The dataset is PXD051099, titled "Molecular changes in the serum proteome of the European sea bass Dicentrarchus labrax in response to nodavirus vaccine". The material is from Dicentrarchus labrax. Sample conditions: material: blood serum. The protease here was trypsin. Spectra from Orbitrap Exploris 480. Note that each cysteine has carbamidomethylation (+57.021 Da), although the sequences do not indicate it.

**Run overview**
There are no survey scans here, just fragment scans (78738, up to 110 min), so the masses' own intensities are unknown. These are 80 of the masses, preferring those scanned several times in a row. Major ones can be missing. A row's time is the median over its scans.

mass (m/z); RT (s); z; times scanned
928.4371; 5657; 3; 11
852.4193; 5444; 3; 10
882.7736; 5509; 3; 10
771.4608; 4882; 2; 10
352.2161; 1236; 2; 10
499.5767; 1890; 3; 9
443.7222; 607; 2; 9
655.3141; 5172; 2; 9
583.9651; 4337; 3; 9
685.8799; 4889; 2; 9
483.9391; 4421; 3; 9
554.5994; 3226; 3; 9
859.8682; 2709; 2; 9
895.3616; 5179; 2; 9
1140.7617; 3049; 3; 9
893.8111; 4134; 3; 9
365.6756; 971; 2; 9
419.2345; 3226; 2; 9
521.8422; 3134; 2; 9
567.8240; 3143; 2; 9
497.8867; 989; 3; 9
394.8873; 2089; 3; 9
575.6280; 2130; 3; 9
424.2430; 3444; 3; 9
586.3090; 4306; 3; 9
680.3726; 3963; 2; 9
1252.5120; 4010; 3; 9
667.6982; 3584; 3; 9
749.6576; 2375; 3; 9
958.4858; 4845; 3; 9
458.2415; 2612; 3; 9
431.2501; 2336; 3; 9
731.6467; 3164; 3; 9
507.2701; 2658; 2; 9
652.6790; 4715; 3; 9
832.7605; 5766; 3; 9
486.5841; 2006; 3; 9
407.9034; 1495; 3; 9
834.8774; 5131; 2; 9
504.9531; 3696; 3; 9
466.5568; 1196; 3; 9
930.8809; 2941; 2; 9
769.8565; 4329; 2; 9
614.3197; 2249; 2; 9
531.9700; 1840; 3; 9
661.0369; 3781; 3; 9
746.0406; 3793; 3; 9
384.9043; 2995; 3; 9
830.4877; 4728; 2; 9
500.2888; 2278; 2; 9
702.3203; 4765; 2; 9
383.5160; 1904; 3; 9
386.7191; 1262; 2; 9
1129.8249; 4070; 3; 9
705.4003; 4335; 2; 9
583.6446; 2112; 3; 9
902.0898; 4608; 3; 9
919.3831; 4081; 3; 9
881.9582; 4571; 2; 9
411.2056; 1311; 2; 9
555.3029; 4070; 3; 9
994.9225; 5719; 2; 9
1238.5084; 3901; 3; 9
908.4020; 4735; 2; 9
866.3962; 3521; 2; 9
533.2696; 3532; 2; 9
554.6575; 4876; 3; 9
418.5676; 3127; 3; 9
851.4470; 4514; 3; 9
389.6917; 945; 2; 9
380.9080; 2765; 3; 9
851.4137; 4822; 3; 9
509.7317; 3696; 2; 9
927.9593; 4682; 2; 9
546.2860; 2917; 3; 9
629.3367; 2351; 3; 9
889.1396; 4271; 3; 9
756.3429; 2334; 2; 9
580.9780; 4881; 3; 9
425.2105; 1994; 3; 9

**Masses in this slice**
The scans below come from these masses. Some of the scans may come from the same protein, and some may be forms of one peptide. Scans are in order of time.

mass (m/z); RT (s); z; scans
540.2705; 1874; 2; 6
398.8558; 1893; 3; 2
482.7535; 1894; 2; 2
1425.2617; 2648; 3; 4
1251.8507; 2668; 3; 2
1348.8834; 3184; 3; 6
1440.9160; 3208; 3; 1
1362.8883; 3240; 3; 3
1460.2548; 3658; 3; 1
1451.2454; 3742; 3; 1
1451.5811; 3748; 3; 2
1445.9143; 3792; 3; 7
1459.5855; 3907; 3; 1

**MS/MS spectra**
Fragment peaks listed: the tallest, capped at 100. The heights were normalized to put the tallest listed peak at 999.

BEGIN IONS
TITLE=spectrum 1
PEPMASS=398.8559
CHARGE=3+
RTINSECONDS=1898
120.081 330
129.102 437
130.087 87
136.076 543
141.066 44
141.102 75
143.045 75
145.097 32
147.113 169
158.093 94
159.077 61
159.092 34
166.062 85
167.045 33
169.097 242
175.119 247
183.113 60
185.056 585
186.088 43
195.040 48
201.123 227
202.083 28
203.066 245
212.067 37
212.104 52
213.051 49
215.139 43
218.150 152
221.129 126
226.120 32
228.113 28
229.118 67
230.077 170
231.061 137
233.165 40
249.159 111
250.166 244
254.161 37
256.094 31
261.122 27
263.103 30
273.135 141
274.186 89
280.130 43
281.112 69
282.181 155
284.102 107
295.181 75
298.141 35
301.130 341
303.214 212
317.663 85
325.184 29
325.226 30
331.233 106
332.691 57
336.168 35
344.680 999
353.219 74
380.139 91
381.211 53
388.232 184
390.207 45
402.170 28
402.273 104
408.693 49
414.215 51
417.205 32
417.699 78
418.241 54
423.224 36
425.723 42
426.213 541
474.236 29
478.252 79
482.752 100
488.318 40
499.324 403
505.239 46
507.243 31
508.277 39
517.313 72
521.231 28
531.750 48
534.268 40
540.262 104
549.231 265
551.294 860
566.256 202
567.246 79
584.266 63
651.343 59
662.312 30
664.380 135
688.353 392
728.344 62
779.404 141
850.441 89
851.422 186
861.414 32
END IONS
Match: DDIYHYNVR, probability 0.99
Source protein: Hemopexin (D5A7I0)
Fragment assignments: 136.076 immonium Y; 158.093 y(1)-NH3; 175.119 y(1); 203.066 a(2); 213.051 b(2)-H2O; 231.061 b(2); 274.186 y(2); 336.168 y(5)-NH3++; 344.680 y(5)++; 388.232 y(3); 414.215 internal IYH; 417.699 y(6)-NH3++; 426.213 y(6)++; 474.236 y(7)-NH3++; 482.752 y(7)++; 531.750 y(8)-NH3++; 534.268 y(4)-NH3; 540.262 y(8)++; 551.294 y(4); 688.353 y(5); 851.422 y(6)

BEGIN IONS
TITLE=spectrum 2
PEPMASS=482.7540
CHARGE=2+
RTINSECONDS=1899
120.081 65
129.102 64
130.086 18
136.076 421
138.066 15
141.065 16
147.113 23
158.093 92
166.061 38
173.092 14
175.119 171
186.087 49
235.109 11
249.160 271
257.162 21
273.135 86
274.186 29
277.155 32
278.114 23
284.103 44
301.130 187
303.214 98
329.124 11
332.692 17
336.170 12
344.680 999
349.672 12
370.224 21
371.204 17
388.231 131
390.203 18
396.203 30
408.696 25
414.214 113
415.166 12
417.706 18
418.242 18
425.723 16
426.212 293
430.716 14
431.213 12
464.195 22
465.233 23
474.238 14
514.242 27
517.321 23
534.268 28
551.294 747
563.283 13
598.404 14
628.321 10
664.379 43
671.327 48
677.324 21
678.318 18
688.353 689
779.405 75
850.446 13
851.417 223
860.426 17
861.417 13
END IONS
Compared with scan 1, the neutral mass is about 230.05 Da lighter. The peaks in common include scan 1's y(1), y(2), y(3), y(4), y(5), y(5)++, y(6) and y(6)++.
Match: IYHYNVR, probability 0.99
Source protein: Hemopexin (D5A7I0)
Fragment assignments: 136.076 immonium Y; 158.093 y(1)-NH3; 175.119 y(1); 249.160 a(2); 257.162 y(2)-NH3; 273.135 internal YH-CO; 274.186 y(2); 277.155 b(2); 278.114 internal YN; 301.130 internal YH; 336.170 y(5)-NH3++; 344.680 y(5)++; 371.204 y(3)-NH3; 388.231 y(3); 396.203 b(3)-H2O; 414.214 b(3); 426.212 y(6)++; 464.195 internal YHY; 474.238 parent-NH3++; 514.242 internal HYNV; 534.268 y(4)-NH3; 551.294 y(4); 671.327 y(5)-NH3; 688.353 y(5); 851.417 y(6)

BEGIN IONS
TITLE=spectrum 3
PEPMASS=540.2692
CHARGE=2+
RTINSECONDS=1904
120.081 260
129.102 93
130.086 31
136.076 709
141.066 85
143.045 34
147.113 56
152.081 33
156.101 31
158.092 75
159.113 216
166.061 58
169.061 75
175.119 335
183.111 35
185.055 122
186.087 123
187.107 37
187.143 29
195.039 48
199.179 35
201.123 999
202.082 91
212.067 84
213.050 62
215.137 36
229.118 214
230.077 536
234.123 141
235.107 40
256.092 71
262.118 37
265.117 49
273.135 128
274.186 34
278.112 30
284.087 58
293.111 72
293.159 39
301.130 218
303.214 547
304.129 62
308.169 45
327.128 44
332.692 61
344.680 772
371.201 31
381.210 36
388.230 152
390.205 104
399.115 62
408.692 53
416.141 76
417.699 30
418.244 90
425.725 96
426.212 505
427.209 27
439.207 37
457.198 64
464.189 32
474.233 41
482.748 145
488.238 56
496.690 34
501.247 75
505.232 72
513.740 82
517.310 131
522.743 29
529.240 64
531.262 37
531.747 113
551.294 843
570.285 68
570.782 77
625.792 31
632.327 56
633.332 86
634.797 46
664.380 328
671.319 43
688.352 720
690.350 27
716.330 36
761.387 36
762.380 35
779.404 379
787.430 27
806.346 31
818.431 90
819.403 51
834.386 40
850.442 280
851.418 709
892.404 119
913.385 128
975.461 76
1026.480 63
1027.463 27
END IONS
Against scan 1, this peptide measures about 115.02 Da lighter. Shared peaks include that scan's y(2), y(3), y(4), y(5), y(5)++, y(6), y(6)++ and y(7)++.
Match: DIYHYNVR, probability 0.99
Source protein: Hemopexin (D5A7I0)
Fragment assignments: 136.076 immonium Y; 158.092 y(1)-NH3; 175.119 y(1); 201.123 a(2); 229.118 b(2); 273.135 internal YH-CO; 274.186 y(2); 278.112 internal YN; 301.130 internal YH; 344.680 y(5)++; 371.201 y(3)-NH3; 388.230 y(3); 417.699 y(6)-NH3++; 426.212 y(6)++; 482.748 y(7)++; 501.247 a(4); 529.240 b(4); 531.262 parent-H2O++; 551.294 y(4); 671.319 y(5)-NH3; 688.352 y(5); 806.346 b(6); 834.386 y(6)-NH3; 851.418 y(6)

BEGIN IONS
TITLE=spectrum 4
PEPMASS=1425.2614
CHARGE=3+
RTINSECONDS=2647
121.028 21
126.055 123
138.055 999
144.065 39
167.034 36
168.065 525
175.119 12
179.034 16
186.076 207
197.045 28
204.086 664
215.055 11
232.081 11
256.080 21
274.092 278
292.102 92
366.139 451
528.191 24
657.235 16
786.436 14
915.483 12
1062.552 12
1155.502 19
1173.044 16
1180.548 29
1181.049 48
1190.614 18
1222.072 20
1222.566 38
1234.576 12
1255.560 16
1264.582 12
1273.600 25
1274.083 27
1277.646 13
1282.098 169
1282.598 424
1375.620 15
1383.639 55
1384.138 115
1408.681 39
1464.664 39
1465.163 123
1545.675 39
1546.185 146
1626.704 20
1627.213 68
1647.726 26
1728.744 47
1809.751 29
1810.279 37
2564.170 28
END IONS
Match: TKAVEEKEFQSMPN[+1913.6770]CTSAFR, probability 0.90
Source protein: Hemopexin (D5A7I0)
Fragment assignments: 138.055 HexNAc fragment; 144.065 HexNAc fragment; 168.065 HexNAc-2H2O; 175.119 y(1); 186.076 HexNAc-H2O; 204.086 HexNAc; 274.092 NeuAc-H2O; 292.102 NeuAc; 366.139 HexHexNAc; 528.191 Hex2HexNAc; 657.235 HexHexNAcNeuAc; 786.436 b(7); 915.483 b(8); 1062.552 b(9); 1180.548 Y0++; 1181.049 Y0++ isotope; 1190.614 b(10); 1277.646 b(11); 1282.098 Y1++; 1282.598 Y1++ isotope; 1383.639 Y2++; 1384.138 Y2++ isotope; 1408.681 b(12); 1464.664 Y3++; 1465.163 Y3++ isotope; 1545.675 Y4++; 1626.704 Y5++; 1627.213 Y5++ isotope

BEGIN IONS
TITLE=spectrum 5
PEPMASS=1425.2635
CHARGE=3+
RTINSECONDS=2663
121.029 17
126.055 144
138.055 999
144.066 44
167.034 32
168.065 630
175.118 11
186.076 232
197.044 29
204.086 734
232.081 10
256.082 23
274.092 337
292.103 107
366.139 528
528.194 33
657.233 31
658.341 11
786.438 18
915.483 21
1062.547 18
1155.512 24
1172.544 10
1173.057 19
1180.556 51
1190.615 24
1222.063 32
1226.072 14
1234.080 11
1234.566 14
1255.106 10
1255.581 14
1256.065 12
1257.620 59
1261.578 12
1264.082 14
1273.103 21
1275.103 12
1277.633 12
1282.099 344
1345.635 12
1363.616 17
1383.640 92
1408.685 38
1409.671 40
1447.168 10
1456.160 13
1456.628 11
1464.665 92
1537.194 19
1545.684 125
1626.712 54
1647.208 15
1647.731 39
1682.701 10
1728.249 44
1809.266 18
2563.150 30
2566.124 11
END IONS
Match: TKAVEEKEFQSMPN[+1913.6770]CTSAFR, probability 0.90
Source protein: Hemopexin (D5A7I0)
Fragment assignments: 138.055 HexNAc fragment; 144.066 HexNAc fragment; 168.065 HexNAc-2H2O; 175.118 y(1); 186.076 HexNAc-H2O; 204.086 HexNAc; 274.092 NeuAc-H2O; 292.103 NeuAc; 366.139 HexHexNAc; 528.194 Hex2HexNAc; 657.233 HexHexNAcNeuAc; 658.341 b(6); 786.438 b(7); 915.483 b(8); 1062.547 b(9); 1180.556 Y0++; 1190.615 b(10); 1277.633 b(11); 1282.099 Y1++; 1383.640 Y2++; 1408.685 b(12); 1464.665 Y3++; 1545.684 Y4++; 1626.712 Y5++; 2563.150 Y1

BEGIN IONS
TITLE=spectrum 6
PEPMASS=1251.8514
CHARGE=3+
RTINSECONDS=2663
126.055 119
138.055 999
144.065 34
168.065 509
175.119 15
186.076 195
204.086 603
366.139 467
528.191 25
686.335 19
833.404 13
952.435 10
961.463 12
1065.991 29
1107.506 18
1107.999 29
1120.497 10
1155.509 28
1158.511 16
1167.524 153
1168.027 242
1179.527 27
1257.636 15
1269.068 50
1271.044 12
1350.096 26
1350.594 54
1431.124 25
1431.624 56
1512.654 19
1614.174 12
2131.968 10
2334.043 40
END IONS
Match: AVEEKEFQSMPN[+1622.5816]CTSAFR, probability 0.90
Source protein: Hemopexin (D5A7I0)
Fragment assignments: 138.055 HexNAc fragment; 144.065 HexNAc fragment; 168.065 HexNAc-2H2O; 175.119 y(1); 186.076 HexNAc-H2O; 204.086 HexNAc; 366.139 HexHexNAc; 528.191 Hex2HexNAc; 686.335 b(6); 833.404 b(7); 952.435 y(8); 961.463 b(8); 1065.991 Y0++; 1167.524 Y1++; 1168.027 Y1++ isotope; 1179.527 b(10); 1269.068 Y2++; 1350.096 Y3++; 1350.594 Y3++ isotope; 1431.124 Y4++; 1431.624 Y4++ isotope; 2334.043 Y1

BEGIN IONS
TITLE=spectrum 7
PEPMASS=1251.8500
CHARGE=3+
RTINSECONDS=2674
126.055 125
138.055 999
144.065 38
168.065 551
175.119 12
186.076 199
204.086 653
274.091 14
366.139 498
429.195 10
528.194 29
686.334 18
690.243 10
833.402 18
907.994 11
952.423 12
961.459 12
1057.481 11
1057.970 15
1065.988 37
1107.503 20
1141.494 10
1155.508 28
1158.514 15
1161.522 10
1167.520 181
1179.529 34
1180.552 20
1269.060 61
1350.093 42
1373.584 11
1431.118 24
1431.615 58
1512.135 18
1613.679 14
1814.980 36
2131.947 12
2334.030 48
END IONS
Match: AVEEKEFQSMPN[+1622.5816]CTSAFR, probability 0.90
Source protein: Hemopexin (D5A7I0)
Fragment assignments: 138.055 HexNAc fragment; 144.065 HexNAc fragment; 168.065 HexNAc-2H2O; 175.119 y(1); 186.076 HexNAc-H2O; 204.086 HexNAc; 366.139 HexHexNAc; 429.195 b(4); 528.194 Hex2HexNAc; 686.334 b(6); 833.402 b(7); 952.423 y(8); 961.459 b(8); 1065.988 Y0++; 1161.522 b(10)-H2O; 1167.520 Y1++; 1179.529 b(10); 1269.060 Y2++; 1350.093 Y3++; 1431.118 Y4++; 1431.615 Y4++ isotope; 1512.135 Y5++; 2334.030 Y1

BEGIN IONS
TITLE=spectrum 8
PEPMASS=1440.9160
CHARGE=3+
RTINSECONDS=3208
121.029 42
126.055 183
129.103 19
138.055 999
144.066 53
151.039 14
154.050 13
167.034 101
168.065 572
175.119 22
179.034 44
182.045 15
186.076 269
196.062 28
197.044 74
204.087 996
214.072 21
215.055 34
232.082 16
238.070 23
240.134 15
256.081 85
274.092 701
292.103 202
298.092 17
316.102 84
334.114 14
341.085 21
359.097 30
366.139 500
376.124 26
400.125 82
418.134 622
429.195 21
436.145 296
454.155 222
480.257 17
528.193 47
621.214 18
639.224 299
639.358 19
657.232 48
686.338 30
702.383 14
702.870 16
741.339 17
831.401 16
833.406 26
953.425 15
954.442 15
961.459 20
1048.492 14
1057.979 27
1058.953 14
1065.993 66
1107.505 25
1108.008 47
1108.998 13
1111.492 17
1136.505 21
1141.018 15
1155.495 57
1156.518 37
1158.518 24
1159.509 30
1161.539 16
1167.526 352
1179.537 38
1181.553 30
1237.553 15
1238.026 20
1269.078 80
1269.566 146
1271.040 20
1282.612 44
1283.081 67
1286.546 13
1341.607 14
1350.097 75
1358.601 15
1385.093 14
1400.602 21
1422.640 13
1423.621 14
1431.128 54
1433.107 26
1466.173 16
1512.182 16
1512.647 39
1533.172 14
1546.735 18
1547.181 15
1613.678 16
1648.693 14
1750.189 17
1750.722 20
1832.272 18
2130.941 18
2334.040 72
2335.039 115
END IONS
Match: AVEEKEFQSMPNCTSAFR carrying about 2190 Da of N-glycan of unsettled composition, probability 0.90
Source protein: Hemopexin (D5A7I0)
Fragment assignments: 138.055 HexNAc fragment; 144.066 HexNAc fragment; 168.065 HexNAc-2H2O; 175.119 y(1); 186.076 HexNAc-H2O; 204.087 HexNAc; 274.092 NeuAc-H2O; 292.103 NeuAc; 366.139 HexHexNAc; 429.195 b(4); 480.257 y(4); 528.193 Hex2HexNAc; 657.232 HexHexNAcNeuAc; 686.338 b(6); 741.339 y(6); 833.406 b(7); 961.459 b(8); 1048.492 b(9); 1065.993 Y0++; 1161.539 b(10)-H2O; 1167.526 Y1++; 1179.537 b(10); 1269.078 Y2++; 1350.097 Y3++; 1431.128 Y4++; 2130.941 Y0; 2334.040 Y1; 2335.039 Y1 isotope

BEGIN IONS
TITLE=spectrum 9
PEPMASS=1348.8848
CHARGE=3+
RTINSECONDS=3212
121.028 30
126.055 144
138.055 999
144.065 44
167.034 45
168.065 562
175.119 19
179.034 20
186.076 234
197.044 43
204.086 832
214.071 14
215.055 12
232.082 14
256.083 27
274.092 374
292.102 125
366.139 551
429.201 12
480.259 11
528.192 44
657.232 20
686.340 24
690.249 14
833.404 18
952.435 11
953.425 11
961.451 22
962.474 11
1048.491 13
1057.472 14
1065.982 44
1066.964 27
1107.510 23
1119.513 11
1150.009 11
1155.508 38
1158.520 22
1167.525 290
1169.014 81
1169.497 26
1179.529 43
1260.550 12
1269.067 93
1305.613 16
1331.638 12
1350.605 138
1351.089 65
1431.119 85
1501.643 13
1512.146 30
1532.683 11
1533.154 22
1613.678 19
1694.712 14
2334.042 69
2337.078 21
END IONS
Match: AVEEKEFQSMPN[+1913.6770]CTSAFR, probability 0.90
Source protein: Hemopexin (D5A7I0)
Fragment assignments: 138.055 HexNAc fragment; 144.065 HexNAc fragment; 168.065 HexNAc-2H2O; 175.119 y(1); 186.076 HexNAc-H2O; 204.086 HexNAc; 274.092 NeuAc-H2O; 292.102 NeuAc; 366.139 HexHexNAc; 429.201 b(4); 480.259 y(4); 528.192 Hex2HexNAc; 657.232 HexHexNAcNeuAc; 686.340 b(6); 833.404 b(7); 952.435 y(8); 961.451 b(8); 1048.491 b(9); 1065.982 Y0++; 1167.525 Y1++; 1179.529 b(10); 1269.067 Y2++; 1431.119 Y4++; 1512.146 Y5++; 2334.042 Y1

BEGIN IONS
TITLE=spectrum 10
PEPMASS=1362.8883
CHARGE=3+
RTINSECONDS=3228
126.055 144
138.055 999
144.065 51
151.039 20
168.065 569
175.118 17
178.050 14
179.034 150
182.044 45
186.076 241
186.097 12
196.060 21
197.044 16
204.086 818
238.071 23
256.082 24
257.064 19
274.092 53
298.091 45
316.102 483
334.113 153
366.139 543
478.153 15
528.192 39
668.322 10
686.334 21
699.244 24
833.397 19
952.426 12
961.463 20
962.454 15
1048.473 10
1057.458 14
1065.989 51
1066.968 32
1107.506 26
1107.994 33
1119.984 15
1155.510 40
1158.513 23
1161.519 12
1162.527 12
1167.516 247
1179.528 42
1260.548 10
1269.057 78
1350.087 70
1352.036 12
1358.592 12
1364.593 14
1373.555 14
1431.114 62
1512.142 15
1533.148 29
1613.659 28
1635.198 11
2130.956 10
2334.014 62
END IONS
Match: AVEEKEFQSMPNCTSAFR, glycosylated (about 1956 Da of glycan, composition uncertain), probability 0.90
Source protein: Hemopexin (D5A7I0)
Fragment assignments: 138.055 HexNAc fragment; 144.065 HexNAc fragment; 168.065 HexNAc-2H2O; 175.118 y(1); 186.076 HexNAc-H2O; 204.086 HexNAc; 366.139 HexHexNAc; 528.192 Hex2HexNAc; 668.322 b(6)-H2O; 686.334 b(6); 833.397 b(7); 952.426 y(8); 961.463 b(8); 1065.989 Y0++; 1161.519 b(10)-H2O; 1162.527 b(10)-H2O isotope; 1167.516 Y1++; 1179.528 b(10); 1269.057 Y2++; 1350.087 Y3++; 1431.114 Y4++; 1512.142 Y5++; 2130.956 Y0; 2334.014 Y1

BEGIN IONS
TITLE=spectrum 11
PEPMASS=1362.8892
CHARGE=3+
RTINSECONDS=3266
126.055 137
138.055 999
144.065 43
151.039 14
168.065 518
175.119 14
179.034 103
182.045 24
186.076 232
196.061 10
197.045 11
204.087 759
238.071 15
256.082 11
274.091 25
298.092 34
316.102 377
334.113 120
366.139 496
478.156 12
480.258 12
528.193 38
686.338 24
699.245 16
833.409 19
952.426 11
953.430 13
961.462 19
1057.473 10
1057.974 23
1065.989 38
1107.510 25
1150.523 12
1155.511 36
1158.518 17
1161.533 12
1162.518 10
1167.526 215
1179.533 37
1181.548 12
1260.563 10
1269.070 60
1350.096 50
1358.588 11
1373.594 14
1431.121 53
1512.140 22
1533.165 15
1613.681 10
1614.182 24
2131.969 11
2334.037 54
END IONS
Match: AVEEKEFQSMPNCTSAFR plus an N-glycan near 1956 Da; its composition is open, probability 0.90
Source protein: Hemopexin (D5A7I0)
Fragment assignments: 138.055 HexNAc fragment; 144.065 HexNAc fragment; 168.065 HexNAc-2H2O; 175.119 y(1); 186.076 HexNAc-H2O; 204.087 HexNAc; 366.139 HexHexNAc; 480.258 y(4); 528.193 Hex2HexNAc; 686.338 b(6); 833.409 b(7); 952.426 y(8); 953.430 y(8) isotope; 961.462 b(8); 1065.989 Y0++; 1161.533 b(10)-H2O; 1162.518 b(10)-NH3; 1167.526 Y1++; 1179.533 b(10); 1269.070 Y2++; 1350.096 Y3++; 1373.594 b(12)-NH3; 1431.121 Y4++; 1512.140 Y5++; 2334.037 Y1

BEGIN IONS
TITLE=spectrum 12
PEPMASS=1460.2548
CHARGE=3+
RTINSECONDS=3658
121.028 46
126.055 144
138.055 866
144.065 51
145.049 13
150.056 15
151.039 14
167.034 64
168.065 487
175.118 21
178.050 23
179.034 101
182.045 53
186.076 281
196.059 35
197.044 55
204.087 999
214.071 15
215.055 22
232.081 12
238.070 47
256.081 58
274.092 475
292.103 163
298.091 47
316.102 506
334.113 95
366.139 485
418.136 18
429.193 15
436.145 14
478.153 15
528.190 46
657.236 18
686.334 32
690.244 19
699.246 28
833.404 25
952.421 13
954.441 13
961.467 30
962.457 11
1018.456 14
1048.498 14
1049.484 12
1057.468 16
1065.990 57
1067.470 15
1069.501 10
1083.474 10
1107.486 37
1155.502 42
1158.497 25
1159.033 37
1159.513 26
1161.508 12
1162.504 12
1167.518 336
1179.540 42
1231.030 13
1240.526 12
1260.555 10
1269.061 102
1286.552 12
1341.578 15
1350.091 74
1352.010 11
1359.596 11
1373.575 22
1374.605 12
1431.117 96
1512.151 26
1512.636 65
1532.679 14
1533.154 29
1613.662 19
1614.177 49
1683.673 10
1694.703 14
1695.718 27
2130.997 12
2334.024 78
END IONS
Match: AVEEKEFQSMPN[+2245.7990]CTSAFR with an M+2 precursor, probability 0.90
Source protein: Hemopexin (D5A7I0)
Fragment assignments: 138.055 HexNAc fragment; 144.065 HexNAc fragment; 168.065 HexNAc-2H2O; 175.118 y(1); 186.076 HexNAc-H2O; 204.087 HexNAc; 274.092 NeuAc-H2O; 292.103 NeuAc; 366.139 HexHexNAc; 429.193 b(4); 528.190 Hex2HexNAc; 657.236 HexHexNAcNeuAc; 686.334 b(6); 833.404 b(7); 952.421 y(8); 961.467 b(8); 1048.498 b(9); 1065.990 Y0++; 1083.474 y(9); 1161.508 b(10)-H2O; 1162.504 b(10)-NH3; 1167.518 Y1++; 1179.540 b(10); 1269.061 Y2++; 1350.091 Y3++; 1431.117 Y4++; 1512.151 Y5++; 1532.679 b(13)-H2O; 2130.997 Y0; 2334.024 Y1

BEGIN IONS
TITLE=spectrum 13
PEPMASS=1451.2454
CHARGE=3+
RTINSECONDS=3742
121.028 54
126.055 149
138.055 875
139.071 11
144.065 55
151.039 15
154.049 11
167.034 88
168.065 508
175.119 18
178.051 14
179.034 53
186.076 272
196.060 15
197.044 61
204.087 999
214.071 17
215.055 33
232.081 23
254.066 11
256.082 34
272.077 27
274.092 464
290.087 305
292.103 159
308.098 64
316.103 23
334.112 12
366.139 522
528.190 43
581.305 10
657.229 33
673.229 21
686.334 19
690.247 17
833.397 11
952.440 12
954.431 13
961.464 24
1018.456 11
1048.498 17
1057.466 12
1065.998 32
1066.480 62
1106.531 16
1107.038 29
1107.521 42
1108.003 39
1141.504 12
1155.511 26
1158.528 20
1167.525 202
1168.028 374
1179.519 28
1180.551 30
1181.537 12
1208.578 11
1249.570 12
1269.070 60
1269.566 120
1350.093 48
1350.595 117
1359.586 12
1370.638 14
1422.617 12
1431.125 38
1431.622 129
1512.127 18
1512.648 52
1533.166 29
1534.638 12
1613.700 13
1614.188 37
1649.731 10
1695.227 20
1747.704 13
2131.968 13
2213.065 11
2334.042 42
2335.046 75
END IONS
Match: AVEEKEFQSMPN[+2220.7674]CTSAFR, probability 0.90
Source protein: Hemopexin (D5A7I0)
Fragment assignments: 138.055 HexNAc fragment; 144.065 HexNAc fragment; 168.065 HexNAc-2H2O; 175.119 y(1); 186.076 HexNAc-H2O; 204.087 HexNAc; 274.092 NeuAc-H2O; 290.087 NeuGc-H2O; 292.103 NeuAc; 308.098 NeuGc; 366.139 HexHexNAc; 528.190 Hex2HexNAc; 581.305 y(5); 657.229 HexHexNAcNeuAc; 686.334 b(6); 833.397 b(7); 952.440 y(8); 961.464 b(8); 1048.498 b(9); 1065.998 Y0++; 1167.525 Y1++; 1168.028 Y1++ isotope; 1179.519 b(10); 1269.070 Y2++; 1269.566 Y2++ isotope; 1350.093 Y3++; 1350.595 Y3++ isotope; 1431.125 Y4++; 1512.127 Y5++; 2334.042 Y1; 2335.046 Y1 isotope

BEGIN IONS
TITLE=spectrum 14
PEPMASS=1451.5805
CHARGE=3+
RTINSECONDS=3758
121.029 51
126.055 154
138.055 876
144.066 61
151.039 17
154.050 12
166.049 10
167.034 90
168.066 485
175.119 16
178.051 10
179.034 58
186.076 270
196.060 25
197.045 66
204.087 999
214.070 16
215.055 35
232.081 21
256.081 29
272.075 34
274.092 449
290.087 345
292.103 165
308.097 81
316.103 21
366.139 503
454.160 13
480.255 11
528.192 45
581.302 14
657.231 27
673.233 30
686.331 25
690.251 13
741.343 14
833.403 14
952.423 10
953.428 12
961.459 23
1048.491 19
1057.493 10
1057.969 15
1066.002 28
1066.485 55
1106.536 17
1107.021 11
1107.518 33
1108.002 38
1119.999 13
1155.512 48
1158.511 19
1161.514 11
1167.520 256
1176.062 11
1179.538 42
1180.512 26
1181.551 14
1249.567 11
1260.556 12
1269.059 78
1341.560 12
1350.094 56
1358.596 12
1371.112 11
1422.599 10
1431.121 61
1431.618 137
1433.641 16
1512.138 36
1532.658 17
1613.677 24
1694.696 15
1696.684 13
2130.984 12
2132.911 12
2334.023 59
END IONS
Match: AVEEKEFQSMPN[+2220.7674]CTSAFR with an M+1 precursor, probability 0.90
Source protein: Hemopexin (D5A7I0)
Fragment assignments: 138.055 HexNAc fragment; 144.066 HexNAc fragment; 168.066 HexNAc-2H2O; 175.119 y(1); 186.076 HexNAc-H2O; 204.087 HexNAc; 274.092 NeuAc-H2O; 290.087 NeuGc-H2O; 292.103 NeuAc; 308.097 NeuGc; 366.139 HexHexNAc; 480.255 y(4); 528.192 Hex2HexNAc; 581.302 y(5); 657.231 HexHexNAcNeuAc; 686.331 b(6); 741.343 y(6); 833.403 b(7); 952.423 y(8); 953.428 y(8) isotope; 961.459 b(8); 1048.491 b(9); 1161.514 b(10)-H2O; 1167.520 Y1++; 1179.538 b(10); 1269.059 Y2++; 1350.094 Y3++; 1431.121 Y4++; 1431.618 Y4++ isotope; 1512.138 Y5++; 1532.658 b(13)-H2O; 2130.984 Y0; 2334.023 Y1

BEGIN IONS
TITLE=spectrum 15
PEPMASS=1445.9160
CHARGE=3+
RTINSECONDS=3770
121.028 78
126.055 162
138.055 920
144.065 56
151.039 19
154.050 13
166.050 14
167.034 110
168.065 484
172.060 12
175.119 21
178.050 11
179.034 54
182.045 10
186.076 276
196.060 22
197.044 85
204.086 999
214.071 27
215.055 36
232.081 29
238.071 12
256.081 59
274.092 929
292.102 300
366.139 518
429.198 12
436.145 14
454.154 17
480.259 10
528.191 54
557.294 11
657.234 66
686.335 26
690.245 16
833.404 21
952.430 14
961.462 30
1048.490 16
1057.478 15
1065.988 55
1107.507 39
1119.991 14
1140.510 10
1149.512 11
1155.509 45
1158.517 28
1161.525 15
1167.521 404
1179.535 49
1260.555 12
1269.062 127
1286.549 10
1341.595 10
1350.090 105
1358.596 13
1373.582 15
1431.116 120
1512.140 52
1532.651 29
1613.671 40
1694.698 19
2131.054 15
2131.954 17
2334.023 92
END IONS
Match: AVEEKEFQSMPN[+2204.7724]CTSAFR, probability 0.90
Source protein: Hemopexin (D5A7I0)
Fragment assignments: 138.055 HexNAc fragment; 144.065 HexNAc fragment; 168.065 HexNAc-2H2O; 175.119 y(1); 186.076 HexNAc-H2O; 204.086 HexNAc; 274.092 NeuAc-H2O; 292.102 NeuAc; 366.139 HexHexNAc; 429.198 b(4); 480.259 y(4); 528.191 Hex2HexNAc; 557.294 b(5); 657.234 HexHexNAcNeuAc; 686.335 b(6); 833.404 b(7); 952.430 y(8); 961.462 b(8); 1048.490 b(9); 1065.988 Y0++; 1161.525 b(10)-H2O; 1167.521 Y1++; 1179.535 b(10); 1269.062 Y2++; 1350.090 Y3++; 1431.116 Y4++; 1512.140 Y5++; 1532.651 b(13)-H2O; 2334.023 Y1

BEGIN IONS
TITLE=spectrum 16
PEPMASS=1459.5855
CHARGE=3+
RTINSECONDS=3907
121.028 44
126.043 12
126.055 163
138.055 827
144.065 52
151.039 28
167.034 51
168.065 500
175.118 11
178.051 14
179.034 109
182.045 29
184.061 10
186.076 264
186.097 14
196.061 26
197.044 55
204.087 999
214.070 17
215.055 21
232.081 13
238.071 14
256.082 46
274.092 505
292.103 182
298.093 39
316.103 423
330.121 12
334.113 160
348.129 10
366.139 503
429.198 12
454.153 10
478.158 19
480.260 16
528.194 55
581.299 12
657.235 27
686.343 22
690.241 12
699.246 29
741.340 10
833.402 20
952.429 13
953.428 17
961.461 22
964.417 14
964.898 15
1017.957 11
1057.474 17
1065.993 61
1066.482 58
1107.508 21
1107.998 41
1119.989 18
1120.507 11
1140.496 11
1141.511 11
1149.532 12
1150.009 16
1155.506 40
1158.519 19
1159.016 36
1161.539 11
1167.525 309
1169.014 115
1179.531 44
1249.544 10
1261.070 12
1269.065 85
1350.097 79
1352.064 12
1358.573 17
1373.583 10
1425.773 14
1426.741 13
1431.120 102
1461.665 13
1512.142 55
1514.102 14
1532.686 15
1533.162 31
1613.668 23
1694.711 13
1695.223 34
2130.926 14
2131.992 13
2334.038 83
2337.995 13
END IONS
Match: AVEEKEFQSMPN[+2245.7990]CTSAFR, probability 0.90
Source protein: Hemopexin (D5A7I0)
Fragment assignments: 138.055 HexNAc fragment; 144.065 HexNAc fragment; 168.065 HexNAc-2H2O; 175.118 y(1); 186.076 HexNAc-H2O; 204.087 HexNAc; 274.092 NeuAc-H2O; 292.103 NeuAc; 366.139 HexHexNAc; 429.198 b(4); 480.260 y(4); 528.194 Hex2HexNAc; 581.299 y(5); 657.235 HexHexNAcNeuAc; 686.343 b(6); 741.340 y(6); 833.402 b(7); 952.429 y(8); 961.461 b(8); 1065.993 Y0++; 1167.525 Y1++; 1179.531 b(10); 1269.065 Y2++; 1350.097 Y3++; 1431.120 Y4++; 1512.142 Y5++; 2334.038 Y1

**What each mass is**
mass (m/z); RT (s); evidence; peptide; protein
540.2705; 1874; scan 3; DIYHYNVR; Hemopexin (D5A7I0)
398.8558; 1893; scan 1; DDIYHYNVR; Hemopexin (D5A7I0)
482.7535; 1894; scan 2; IYHYNVR; Hemopexin (D5A7I0)
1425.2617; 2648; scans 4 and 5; TKAVEEKEFQSMPN[+1913.6770]CTSAFR; Hemopexin (D5A7I0)
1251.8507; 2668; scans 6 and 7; AVEEKEFQSMPN[+1622.5816]CTSAFR; Hemopexin (D5A7I0)
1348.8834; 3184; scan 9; AVEEKEFQSMPN[+1913.6770]CTSAFR; Hemopexin (D5A7I0)
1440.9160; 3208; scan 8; AVEEKEFQSMPNCTSAFR, glycosylated (about 2190 Da of glycan, composition uncertain); Hemopexin (D5A7I0)
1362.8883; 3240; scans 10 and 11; AVEEKEFQSMPNCTSAFR plus an N-glycan near 1956 Da; its composition is open; Hemopexin (D5A7I0)
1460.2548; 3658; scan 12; AVEEKEFQSMPN[+2245.7990]CTSAFR with an M+2 precursor; Hemopexin (D5A7I0)
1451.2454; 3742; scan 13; AVEEKEFQSMPN[+2220.7674]CTSAFR; Hemopexin (D5A7I0)
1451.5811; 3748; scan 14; AVEEKEFQSMPN[+2220.7674]CTSAFR with an M+1 precursor; Hemopexin (D5A7I0)
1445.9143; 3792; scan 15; AVEEKEFQSMPN[+2204.7724]CTSAFR; Hemopexin (D5A7I0)
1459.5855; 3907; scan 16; AVEEKEFQSMPN[+2245.7990]CTSAFR; Hemopexin (D5A7I0)

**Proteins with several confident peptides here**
- Scans 1, 2, 3, 4, 5, 6, 7, 8, 9, 10, 11, 12, 13, 14, 15 and 16: 5 peptides of Hemopexin (D5A7I0). These scans cover residues 157-185 of its 427 residues.